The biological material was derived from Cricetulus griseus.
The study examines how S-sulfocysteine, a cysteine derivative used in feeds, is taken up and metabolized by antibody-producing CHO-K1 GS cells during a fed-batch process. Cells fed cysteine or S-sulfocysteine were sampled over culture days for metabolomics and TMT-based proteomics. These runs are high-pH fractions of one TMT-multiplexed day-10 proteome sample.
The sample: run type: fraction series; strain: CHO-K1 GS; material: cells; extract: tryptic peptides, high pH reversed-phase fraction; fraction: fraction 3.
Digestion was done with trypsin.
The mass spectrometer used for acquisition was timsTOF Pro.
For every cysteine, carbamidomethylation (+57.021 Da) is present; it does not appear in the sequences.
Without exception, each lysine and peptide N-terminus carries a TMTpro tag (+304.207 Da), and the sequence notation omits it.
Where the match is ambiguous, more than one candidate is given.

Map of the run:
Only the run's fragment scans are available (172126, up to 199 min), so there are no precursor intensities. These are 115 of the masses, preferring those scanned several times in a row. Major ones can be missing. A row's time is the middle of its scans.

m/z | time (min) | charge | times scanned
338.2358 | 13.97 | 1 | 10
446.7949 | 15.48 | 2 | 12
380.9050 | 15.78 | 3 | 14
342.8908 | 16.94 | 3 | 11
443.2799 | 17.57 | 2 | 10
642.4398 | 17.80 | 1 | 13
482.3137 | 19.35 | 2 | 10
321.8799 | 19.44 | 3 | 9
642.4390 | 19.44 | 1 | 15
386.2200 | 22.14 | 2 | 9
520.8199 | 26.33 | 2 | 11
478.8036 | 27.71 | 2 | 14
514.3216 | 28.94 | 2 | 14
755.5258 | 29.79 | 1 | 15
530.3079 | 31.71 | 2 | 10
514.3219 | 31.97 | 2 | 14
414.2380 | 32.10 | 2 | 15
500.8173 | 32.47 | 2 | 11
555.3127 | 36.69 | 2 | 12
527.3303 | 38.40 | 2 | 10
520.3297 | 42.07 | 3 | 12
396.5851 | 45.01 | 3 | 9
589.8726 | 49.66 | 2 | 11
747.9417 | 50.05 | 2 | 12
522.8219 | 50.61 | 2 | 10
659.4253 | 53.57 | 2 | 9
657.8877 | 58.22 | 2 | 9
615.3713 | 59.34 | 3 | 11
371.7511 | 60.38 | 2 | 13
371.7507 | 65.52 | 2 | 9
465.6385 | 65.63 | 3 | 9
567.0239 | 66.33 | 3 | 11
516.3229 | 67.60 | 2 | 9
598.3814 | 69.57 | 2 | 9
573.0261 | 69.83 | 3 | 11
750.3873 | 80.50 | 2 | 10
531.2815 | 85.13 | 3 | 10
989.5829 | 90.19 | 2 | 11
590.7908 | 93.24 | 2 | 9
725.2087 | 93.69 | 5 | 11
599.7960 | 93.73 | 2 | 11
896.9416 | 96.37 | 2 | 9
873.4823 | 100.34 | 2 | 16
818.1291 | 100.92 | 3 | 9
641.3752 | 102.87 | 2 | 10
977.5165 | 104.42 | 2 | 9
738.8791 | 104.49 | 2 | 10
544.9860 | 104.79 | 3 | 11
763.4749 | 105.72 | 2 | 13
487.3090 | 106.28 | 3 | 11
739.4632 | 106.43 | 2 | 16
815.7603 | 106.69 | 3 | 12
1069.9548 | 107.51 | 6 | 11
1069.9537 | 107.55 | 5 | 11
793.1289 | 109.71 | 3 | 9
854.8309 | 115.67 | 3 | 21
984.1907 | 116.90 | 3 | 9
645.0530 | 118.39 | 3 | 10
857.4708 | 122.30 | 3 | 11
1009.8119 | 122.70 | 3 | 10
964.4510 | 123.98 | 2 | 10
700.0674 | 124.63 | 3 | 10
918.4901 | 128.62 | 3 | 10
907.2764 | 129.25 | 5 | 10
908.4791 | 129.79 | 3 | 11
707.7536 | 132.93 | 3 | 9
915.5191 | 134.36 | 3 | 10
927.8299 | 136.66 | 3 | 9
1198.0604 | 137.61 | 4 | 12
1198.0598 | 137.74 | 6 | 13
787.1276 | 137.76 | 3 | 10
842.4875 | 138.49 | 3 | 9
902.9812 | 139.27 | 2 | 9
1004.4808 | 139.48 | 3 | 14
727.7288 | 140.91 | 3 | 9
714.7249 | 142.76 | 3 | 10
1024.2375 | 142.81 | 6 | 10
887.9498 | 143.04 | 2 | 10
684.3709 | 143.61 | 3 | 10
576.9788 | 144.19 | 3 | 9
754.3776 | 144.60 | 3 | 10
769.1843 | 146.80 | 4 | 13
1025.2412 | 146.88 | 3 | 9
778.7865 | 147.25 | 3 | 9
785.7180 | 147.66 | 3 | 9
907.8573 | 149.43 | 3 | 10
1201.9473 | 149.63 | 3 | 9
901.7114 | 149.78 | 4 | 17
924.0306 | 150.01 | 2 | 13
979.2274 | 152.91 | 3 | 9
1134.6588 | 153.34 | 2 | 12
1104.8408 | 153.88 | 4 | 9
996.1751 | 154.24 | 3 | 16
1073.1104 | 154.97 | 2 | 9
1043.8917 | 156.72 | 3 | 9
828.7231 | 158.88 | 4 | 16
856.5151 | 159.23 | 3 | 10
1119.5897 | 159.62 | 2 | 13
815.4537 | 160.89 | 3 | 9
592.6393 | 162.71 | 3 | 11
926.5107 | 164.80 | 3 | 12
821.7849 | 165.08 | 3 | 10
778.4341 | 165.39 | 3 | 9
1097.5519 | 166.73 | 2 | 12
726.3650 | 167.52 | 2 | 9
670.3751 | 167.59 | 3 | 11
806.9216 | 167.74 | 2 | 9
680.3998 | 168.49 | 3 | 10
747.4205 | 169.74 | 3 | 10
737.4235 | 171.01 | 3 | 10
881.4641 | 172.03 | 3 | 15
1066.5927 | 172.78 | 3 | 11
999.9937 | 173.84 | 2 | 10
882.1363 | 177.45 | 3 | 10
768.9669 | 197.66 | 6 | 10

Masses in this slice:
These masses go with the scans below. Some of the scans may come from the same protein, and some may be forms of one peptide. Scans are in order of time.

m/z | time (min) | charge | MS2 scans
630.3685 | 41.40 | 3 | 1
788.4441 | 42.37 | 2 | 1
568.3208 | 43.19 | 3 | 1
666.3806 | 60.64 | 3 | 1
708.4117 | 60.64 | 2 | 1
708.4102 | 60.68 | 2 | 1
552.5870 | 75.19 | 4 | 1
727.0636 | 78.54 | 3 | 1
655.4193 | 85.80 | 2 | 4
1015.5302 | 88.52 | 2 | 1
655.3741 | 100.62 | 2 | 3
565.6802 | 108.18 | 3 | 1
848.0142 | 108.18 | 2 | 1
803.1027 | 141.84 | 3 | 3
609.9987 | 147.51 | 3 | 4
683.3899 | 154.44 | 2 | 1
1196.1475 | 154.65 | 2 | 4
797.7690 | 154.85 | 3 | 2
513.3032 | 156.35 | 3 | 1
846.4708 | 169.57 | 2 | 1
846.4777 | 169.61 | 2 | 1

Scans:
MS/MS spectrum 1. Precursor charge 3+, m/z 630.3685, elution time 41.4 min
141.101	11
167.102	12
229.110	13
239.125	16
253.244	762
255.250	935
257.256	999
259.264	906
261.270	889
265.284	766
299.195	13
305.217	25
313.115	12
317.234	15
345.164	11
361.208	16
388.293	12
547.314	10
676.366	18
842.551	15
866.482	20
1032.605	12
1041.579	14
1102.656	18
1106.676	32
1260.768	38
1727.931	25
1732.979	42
Best candidate: no reliable match

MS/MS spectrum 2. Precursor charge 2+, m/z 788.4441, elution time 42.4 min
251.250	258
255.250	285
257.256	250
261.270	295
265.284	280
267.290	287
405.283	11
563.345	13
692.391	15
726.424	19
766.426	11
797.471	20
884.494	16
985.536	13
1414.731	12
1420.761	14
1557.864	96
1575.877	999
Best candidate: QSATSATSSK (0.90)
Labelled peaks: y4 (726.42), y5 (797.47), y6 (884.49), y7 (985.54), b4 (692.39), a1 (405.28), a3 (563.35), p (1575.88)

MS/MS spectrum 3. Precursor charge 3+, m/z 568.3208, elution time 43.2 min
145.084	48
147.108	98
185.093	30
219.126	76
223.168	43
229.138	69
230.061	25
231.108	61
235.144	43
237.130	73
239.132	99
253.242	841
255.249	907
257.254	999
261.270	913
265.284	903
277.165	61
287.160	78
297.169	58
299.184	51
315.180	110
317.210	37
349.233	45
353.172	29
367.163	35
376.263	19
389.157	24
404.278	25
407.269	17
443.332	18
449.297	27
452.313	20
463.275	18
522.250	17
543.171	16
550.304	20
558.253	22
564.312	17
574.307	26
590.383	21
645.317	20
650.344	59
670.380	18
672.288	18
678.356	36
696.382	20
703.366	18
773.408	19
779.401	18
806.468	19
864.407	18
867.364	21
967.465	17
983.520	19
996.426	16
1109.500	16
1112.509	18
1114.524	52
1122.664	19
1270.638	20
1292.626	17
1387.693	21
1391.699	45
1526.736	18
Best candidate: VCNTTTDRK (0.90)
Labelled peaks: b1 (404.28), b2 (564.31), b3 (678.36), b4 (779.40), y4-NH3 (806.47)

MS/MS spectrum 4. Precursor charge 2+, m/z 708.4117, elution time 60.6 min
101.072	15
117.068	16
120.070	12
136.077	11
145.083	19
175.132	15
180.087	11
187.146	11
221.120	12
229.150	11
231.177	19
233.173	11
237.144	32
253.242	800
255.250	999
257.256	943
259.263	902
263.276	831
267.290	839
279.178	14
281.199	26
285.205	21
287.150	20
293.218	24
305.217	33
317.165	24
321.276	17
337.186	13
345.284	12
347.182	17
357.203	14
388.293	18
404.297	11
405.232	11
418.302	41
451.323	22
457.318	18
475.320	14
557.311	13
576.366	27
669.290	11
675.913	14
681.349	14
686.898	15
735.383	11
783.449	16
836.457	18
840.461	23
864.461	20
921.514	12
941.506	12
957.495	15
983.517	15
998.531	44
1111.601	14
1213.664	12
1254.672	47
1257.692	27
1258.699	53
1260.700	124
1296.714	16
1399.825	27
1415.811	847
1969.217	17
Best candidate: IGTCQTK (0.90)
Labelled peaks: y1 (451.32), y4 (840.46), y5 (941.51), y6 (998.53), b1 (418.30), b2 (475.32), b3 (576.37), b5 (864.46), b2-H2O (457.32), imm Q (101.07), cleaved tag (305.22)

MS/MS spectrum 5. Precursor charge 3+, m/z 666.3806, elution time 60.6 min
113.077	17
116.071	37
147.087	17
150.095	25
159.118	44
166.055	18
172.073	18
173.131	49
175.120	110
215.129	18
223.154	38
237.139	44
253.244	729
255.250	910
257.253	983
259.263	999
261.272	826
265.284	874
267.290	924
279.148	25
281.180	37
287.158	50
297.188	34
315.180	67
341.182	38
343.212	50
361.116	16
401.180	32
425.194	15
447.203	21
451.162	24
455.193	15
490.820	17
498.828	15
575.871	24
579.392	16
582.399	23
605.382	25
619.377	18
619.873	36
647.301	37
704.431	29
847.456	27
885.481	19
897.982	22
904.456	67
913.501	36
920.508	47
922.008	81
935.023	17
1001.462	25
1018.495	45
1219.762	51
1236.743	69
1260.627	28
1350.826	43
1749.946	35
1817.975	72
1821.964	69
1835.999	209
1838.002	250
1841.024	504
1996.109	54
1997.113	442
Best candidate: KLENGSITQNER (0.90)
Labelled peaks: y1 (175.12), y8 (904.46), y9 (1018.50), y11 (1260.63), b6^2 (619.38), b7 (1350.83), y3-NH3 (401.18), y9-NH3 (1001.46)

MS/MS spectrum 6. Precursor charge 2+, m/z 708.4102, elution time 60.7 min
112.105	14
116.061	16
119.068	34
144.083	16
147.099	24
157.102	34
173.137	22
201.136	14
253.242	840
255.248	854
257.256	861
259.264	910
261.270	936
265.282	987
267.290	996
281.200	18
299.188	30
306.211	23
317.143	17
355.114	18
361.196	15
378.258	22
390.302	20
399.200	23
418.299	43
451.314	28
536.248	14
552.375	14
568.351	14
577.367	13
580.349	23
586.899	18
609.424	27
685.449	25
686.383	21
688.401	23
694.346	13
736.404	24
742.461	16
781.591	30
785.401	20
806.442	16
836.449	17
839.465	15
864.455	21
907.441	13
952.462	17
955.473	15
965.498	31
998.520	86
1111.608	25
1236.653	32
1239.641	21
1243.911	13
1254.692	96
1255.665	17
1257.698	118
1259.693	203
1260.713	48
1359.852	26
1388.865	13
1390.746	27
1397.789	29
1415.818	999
The same precursor as scan 4 and at about the same time. Shared peaks include that scan's b1, b5, y1 and y6.
Best candidate: IGTCQTK (0.90)
Labelled peaks: y1 (451.31), y2 (552.38), y6 (998.52), b1 (418.30), b4 (736.40), b5 (864.46), b6 (965.50), a1 (390.30), p (1415.82)

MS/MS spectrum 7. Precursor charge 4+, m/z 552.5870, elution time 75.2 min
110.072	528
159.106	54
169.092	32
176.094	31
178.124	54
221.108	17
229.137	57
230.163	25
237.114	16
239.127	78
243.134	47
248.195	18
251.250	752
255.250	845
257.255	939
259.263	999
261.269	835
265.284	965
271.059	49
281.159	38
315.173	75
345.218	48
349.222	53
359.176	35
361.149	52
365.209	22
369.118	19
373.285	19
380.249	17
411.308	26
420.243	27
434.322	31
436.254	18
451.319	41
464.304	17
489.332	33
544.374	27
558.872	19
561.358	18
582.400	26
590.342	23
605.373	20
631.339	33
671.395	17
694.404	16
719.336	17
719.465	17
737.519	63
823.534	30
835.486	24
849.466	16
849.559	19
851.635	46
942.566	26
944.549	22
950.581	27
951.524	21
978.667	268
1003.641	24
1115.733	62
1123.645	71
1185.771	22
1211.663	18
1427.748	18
Best candidate: unassigned

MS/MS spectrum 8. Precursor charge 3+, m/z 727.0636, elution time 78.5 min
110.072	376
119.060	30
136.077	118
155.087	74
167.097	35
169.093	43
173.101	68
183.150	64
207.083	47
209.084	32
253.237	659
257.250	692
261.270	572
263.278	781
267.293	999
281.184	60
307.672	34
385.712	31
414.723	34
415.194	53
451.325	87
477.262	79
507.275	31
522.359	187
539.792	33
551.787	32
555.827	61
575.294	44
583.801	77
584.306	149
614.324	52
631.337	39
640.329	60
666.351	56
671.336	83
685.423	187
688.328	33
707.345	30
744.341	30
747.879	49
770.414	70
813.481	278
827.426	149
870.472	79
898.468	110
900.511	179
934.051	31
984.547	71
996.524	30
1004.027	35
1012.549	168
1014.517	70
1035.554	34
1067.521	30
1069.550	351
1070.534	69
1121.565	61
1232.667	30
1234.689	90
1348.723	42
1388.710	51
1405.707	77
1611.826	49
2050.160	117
Best candidate: GDHGVGANGPLSGAYAK (0.99)
Labelled peaks: y1 (451.33), y2 (522.36), y3 (685.42), y5 (813.48), y6 (900.51), y8^2 (555.83), b2 (477.26), b3 (614.32), b4 (671.34), b5 (770.41), b5^2 (385.71), b6 (827.43), b7 (898.47), b9 (1069.55), b10^2 (583.80), b11^2 (640.33), b14^2 (747.88), b10-NH3^2 (575.29), b11-H2O^2 (631.34), b13-H2O (1405.71), a7 (870.47), imm H (110.07), imm Y (136.08)

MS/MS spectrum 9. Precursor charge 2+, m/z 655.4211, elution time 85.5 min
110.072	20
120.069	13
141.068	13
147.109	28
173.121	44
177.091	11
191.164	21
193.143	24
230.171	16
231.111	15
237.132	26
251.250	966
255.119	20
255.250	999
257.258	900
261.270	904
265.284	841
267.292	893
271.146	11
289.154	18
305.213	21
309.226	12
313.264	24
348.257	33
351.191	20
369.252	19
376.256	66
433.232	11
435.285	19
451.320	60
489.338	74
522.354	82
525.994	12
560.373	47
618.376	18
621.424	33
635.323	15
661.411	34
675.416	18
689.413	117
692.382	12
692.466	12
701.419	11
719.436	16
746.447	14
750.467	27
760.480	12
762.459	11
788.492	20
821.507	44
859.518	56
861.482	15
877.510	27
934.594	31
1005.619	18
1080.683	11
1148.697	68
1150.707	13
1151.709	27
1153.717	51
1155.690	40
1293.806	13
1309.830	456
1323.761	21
Best candidate: ALAEVAK (0.70); else AIAEVAK (0.20)
Labelled peaks (first sequence): y1 (451.32), y2 (522.35), y3 (621.42), y4 (750.47), y5 (821.51), y6 (934.59), b1 (376.26), b2 (489.34), b3 (560.37), b4 (689.41), b5 (788.49), b6 (859.52), a1 (348.26), p (1309.83), cleaved tag (305.21)

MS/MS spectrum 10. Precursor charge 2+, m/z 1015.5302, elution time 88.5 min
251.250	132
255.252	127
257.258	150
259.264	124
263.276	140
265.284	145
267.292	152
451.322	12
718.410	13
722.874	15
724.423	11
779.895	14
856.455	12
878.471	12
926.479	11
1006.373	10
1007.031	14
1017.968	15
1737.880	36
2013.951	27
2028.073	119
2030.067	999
Best candidate: EVNAVNCNTSWK (0.90)
Labelled peaks: y1 (451.32), y3 (724.42), b4 (718.41), p-NH3^2 (1007.03), p (2030.07)

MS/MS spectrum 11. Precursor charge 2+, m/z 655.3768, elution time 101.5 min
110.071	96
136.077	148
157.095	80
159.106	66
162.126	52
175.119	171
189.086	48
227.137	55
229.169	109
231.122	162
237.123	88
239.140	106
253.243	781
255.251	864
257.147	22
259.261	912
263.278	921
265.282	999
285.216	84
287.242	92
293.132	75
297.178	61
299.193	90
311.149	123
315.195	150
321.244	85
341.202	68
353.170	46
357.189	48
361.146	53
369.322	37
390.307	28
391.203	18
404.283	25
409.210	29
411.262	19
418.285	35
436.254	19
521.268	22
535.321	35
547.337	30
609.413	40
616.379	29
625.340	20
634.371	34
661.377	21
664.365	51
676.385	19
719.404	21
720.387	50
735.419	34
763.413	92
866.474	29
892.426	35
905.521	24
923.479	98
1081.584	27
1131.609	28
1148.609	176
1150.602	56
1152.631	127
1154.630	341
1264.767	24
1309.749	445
Best candidate: LESTMGLVR (0.90)
Labelled peaks: y1 (175.12), y6 (676.39), y7 (763.41), b2 (547.34), b3 (634.37), b4 (735.42), b5 (866.47), b6 (923.48), a1 (390.31), p (1309.75)

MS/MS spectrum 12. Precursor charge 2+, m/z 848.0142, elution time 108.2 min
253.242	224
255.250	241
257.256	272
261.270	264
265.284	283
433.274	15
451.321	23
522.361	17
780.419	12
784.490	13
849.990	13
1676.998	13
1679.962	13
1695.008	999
Best candidate: QLSGQLAELK (0.60)
Labelled peaks: y1 (451.32), b1 (433.27)

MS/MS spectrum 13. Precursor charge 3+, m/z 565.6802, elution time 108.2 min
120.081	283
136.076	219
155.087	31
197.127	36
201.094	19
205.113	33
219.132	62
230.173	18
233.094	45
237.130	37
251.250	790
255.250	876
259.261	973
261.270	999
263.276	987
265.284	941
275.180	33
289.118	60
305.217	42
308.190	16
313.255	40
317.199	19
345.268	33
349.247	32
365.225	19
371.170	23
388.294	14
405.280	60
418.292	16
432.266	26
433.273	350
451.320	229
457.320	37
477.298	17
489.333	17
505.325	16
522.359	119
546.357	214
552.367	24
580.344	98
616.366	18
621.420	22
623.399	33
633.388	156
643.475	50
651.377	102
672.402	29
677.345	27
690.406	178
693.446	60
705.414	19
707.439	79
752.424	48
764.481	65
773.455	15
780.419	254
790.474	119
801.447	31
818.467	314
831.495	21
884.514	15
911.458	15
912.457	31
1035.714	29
Best candidate: QLSGQLAELK (0.99)
Labelled peaks: y1 (451.32), y3 (693.45), y4 (764.48), b1 (433.27), b2 (546.36), b3 (633.39), b4 (690.41), b5 (818.47), b3-NH3 (616.37), b4-H2O (672.40), b5-NH3 (801.45), a1 (405.28), a5 (790.47)
Probably co-isolated: QFAEMYVAK/3 at m/z 565.65, with y2 (522.36), b2 (580.34), y3 (621.42), b3 (651.38), b4 (780.42), b5 (911.46)

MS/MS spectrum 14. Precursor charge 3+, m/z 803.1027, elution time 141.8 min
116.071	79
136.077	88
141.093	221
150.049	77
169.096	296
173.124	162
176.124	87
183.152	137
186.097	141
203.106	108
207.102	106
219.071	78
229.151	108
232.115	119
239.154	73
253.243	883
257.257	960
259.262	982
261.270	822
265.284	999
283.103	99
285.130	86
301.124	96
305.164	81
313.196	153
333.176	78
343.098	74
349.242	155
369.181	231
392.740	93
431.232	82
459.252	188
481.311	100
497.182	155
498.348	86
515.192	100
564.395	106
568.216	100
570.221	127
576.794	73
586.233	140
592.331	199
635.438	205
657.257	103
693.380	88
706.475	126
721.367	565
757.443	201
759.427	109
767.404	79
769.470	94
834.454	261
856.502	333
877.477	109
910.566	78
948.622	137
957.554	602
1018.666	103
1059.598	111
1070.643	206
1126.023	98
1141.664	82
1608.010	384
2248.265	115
Best candidate: SAEEITM(+15.99)SPAITVMQPILR (0.99)
Labelled peaks: y4 (498.35), y6 (757.44), y7 (856.50), y8 (957.55), y9 (1070.64), y10 (1141.66), b3 (592.33), b4 (721.37), b5 (834.45), y4-NH3 (481.31)

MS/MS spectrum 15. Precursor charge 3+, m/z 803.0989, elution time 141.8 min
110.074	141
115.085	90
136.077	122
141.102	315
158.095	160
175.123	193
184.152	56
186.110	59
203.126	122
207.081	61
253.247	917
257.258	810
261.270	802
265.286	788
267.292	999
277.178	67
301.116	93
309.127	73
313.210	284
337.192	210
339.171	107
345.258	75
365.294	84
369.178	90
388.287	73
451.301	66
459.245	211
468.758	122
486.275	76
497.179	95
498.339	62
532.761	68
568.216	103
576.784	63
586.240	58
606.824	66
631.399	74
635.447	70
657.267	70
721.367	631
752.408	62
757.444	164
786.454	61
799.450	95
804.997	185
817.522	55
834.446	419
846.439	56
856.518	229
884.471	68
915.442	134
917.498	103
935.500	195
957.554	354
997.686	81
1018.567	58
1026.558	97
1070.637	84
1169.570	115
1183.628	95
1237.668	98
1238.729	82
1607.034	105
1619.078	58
Same precursor as scan 14 and at about the same time. The peaks in common include scan 14's b4, b5, y4, y6, y8 and y9.
Best candidate: SAEEITM(+15.99)SPAITVMQPILR (0.99)
Labelled peaks: y4 (498.34), y6 (757.44), y8 (957.55), y9 (1070.64), y11 (1238.73), b4 (721.37), b5 (834.45), b6 (935.50), b8 (1169.57), y1-NH3 (158.10), b6-H2O (917.50)

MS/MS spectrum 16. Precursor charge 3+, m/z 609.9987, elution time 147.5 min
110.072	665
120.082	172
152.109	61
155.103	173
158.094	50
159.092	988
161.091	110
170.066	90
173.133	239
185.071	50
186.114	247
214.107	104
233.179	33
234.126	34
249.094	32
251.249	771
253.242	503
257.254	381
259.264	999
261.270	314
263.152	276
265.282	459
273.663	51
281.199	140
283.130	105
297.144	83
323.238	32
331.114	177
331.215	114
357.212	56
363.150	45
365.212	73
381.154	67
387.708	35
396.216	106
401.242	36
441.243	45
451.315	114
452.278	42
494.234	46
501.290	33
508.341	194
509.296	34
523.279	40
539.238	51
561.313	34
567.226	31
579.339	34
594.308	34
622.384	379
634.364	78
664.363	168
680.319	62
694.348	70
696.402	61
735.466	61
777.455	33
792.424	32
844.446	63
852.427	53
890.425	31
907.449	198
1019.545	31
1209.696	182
Best candidate: unidentified

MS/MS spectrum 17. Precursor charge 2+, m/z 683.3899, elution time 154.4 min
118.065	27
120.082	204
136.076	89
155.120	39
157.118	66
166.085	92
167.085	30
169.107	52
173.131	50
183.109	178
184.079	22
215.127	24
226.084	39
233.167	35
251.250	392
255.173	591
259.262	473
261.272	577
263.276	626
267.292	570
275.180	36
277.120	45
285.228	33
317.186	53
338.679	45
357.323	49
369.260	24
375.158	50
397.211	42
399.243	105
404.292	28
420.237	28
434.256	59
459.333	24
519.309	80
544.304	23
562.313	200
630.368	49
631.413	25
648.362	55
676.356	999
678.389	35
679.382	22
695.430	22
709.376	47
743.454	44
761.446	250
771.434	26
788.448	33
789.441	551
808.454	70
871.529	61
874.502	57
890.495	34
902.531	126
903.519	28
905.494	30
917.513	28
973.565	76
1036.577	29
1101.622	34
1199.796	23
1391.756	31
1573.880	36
Best candidate: EQNILAQVF (0.99)
Labelled peaks: y1 (166.09), b1 (434.26), b2 (562.31), b3 (676.36), b4 (789.44), b5 (902.53), b6 (973.57), b7 (1101.62), b2-H2O (544.30), b4-H2O (771.43), a3 (648.36), a4 (761.45), imm F (120.08)

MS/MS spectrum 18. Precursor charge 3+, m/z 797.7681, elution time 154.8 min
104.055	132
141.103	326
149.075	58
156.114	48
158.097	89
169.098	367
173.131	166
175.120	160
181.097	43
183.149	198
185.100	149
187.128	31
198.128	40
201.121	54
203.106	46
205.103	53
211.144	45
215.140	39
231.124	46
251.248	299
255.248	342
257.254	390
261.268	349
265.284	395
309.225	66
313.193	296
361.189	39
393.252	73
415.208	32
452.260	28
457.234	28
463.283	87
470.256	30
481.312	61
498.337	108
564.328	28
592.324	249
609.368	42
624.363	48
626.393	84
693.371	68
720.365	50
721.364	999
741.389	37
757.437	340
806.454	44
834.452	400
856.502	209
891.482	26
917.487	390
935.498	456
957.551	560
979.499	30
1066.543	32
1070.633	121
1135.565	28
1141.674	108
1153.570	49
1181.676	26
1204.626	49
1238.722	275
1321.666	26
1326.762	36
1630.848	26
Relative to scan 15, the neutral mass is about 15.99 Da lighter. Shared peaks include that scan's b4, b5, b6, y4, y6, y8, y9 and y11. Shifted by that mass: scan 15's b8 to 1153.57.
Best candidate: SAEEITMSPAITVMQPILR (0.99)
Labelled peaks: y1 (175.12), y4 (498.34), y5 (626.39), y6 (757.44), y7 (856.50), y8 (957.55), y9 (1070.63), y10 (1141.67), y11 (1238.72), b2 (463.28), b3 (592.32), b4 (721.36), b5 (834.45), b6 (935.50), b7 (1066.54), b8 (1153.57), b10 (1321.67), y4-NH3 (481.31), y5-NH3 (609.37), y16-H2O^2 (891.48), b6-H2O (917.49), b8-H2O (1135.57), a3 (564.33), a4 (693.37), a5 (806.45), internal PA-CO (141.10), internal PA (169.10), internal PI-CO (183.15), internal TV (201.12), internal PI (211.14), internal IT (215.14), imm M (104.06)

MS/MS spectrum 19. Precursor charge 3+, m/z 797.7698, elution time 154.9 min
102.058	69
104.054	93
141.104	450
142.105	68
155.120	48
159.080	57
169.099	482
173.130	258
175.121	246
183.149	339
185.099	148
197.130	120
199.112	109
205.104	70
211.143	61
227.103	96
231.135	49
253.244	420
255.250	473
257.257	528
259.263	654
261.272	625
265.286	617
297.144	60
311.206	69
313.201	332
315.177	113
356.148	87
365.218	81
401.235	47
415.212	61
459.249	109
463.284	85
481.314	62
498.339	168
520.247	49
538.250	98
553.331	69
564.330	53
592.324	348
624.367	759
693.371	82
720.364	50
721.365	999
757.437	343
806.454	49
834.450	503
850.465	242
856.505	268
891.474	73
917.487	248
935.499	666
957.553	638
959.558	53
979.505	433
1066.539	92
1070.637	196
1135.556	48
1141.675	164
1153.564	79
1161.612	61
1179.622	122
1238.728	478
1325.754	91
The same precursor as scan 18 and at about the same time. The peaks in common include that scan's y1, y4, y6, y7, y8, y9, y10 and y11.
Best candidate: SAEEITMSPAITVMQPILR (0.99)
Labelled peaks: y1 (175.12), y4 (498.34), y6 (757.44), y7 (856.51), y8 (957.55), y9 (1070.64), y10 (1141.68), y11 (1238.73), y12 (1325.75), b2 (463.28), b3 (592.32), b4 (721.37), b5 (834.45), b6 (935.50), b7 (1066.54), b8 (1153.56), y4-NH3 (481.31), b6-H2O (917.49), b8-H2O (1135.56), a3 (564.33), a4 (693.37), a5 (806.45), internal PI-CO (183.15), internal PI (211.14), imm M (104.05)

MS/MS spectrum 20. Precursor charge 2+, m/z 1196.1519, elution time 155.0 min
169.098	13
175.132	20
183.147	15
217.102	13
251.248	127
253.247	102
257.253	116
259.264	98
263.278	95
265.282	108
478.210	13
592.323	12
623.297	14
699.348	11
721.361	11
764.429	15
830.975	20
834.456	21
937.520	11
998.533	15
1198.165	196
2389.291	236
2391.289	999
Same neutral mass as scan 19, in a different charge state and at about the same time. Recurring here: scan 19's b3, b4 and b5.
Best candidate: SAEEITMSPAITVMQPILR (0.60)
Labelled peaks: b3 (592.32), b4 (721.36), b5 (834.46), p (2391.29)

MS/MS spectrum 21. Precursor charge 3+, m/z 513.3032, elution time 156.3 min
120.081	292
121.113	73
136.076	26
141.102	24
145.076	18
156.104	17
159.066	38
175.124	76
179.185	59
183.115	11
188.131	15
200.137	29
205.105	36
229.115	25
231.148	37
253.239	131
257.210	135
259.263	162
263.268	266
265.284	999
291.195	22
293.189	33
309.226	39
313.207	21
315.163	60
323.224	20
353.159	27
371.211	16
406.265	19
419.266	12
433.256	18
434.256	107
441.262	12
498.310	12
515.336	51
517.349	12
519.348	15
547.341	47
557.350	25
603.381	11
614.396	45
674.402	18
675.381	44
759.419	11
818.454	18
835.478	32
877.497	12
Best candidate: EIETFVNLLR (0.75)
Labelled peaks: y4 (515.34), y5 (614.40), b1 (434.26), b2 (547.34), y4-NH3 (498.31), b4-H2O (759.42), a1 (406.27), a2 (519.35), imm F (120.08)

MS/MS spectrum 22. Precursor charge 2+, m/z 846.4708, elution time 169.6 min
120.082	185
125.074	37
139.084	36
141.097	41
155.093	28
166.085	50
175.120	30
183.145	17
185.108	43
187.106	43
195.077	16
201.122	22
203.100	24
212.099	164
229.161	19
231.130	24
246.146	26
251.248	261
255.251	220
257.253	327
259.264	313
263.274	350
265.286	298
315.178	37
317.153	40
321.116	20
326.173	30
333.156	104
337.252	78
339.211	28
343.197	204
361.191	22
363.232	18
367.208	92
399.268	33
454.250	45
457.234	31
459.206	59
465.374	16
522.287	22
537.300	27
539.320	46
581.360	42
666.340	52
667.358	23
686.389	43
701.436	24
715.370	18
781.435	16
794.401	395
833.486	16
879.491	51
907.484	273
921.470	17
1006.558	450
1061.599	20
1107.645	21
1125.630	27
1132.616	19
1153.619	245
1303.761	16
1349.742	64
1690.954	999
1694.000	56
Best candidate: TMEQIVFPVPNI (0.99)
Labelled peaks: y2 (246.15), y3 (343.20), y5 (539.32), y6 (686.39), b2 (537.30), b3 (666.34), b4 (794.40), b5 (907.48), b6 (1006.56), b7 (1153.62), b9 (1349.74), y3-NH3 (326.17), y5-NH3 (522.29), a5 (879.49), a7 (1125.63), imm F (120.08)

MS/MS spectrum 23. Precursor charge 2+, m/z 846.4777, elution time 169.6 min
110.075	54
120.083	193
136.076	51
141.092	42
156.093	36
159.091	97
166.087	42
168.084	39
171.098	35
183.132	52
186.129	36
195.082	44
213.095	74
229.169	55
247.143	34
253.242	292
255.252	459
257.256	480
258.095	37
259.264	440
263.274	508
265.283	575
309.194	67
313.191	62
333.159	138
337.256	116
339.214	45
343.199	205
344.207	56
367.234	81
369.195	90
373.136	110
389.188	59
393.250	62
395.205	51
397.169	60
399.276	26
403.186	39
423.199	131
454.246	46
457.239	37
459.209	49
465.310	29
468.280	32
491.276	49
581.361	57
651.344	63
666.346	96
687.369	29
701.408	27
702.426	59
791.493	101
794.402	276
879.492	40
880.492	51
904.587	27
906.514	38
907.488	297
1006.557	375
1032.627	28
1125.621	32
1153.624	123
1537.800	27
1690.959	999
The same precursor as scan 22 and at about the same time. Recurring here: scan 22's b3, b4, b5, b6, b7 and y3.
Best candidate: TMEQIVFPVPNI (0.90)
Labelled peaks: y3 (343.20), b3 (666.35), b4 (794.40), b5 (907.49), b6 (1006.56), b7 (1153.62), a5 (879.49), imm F (120.08)

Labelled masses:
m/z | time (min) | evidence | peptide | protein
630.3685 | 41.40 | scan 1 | not assigned | -
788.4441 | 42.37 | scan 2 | QSATSATSSK | Itpr2
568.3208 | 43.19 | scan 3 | VCNTTTDRK | Itpr2
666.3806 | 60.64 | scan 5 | KLENGSITQNER | Itpr2
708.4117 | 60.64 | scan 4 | IGTCQTK | Itpr2
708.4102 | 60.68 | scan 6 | IGTCQTK | Itpr2
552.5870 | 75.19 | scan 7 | not assigned | -
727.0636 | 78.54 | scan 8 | GDHGVGANGPLSGAYAK | Itpr2
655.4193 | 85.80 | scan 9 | ALAEVAK (I or L uncertain) | Itpr2
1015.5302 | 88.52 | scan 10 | EVNAVNCNTSWK | Itpr2
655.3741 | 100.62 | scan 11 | LESTMGLVR | Itpr2
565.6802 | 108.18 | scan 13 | QLSGQLAELK | Itpr2
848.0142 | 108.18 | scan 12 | QLSGQLAELK (uncertain) | Itpr2, if the peptide is right
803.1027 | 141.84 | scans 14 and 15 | SAEEITM(+15.99)SPAITVMQPILR | Itpr2
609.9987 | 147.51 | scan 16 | not assigned | -
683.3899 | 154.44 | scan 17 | EQNILAQVF | Itpr2
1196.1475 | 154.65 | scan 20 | SAEEITMSPAITVMQPILR (uncertain) | Itpr2, if the peptide is right
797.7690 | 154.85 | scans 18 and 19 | SAEEITMSPAITVMQPILR | Itpr2
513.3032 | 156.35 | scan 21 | EIETFVNLLR (uncertain) | Itpr2, if the peptide is right
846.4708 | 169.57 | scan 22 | TMEQIVFPVPNI | Itpr2
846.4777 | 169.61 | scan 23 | TMEQIVFPVPNI | Itpr2

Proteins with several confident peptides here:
- Scans 2, 3, 4, 5, 6, 8, 9, 10, 11, 13, 14, 15, 17, 18, 19, 22 and 23: 12 peptides of Inositol 1,4,5-trisphosphate receptor (Itpr2, A0A9J7GKX5). These scans cover residues 208-219, 270-279, 417-423, 458-469, 511-519, 1461-1469, 1539-1545, 1706-1722, 1905-1923, 2157-2168 and 2653-2671 of its 2701 residues. Scans 12, 20 and 21 may belong here too.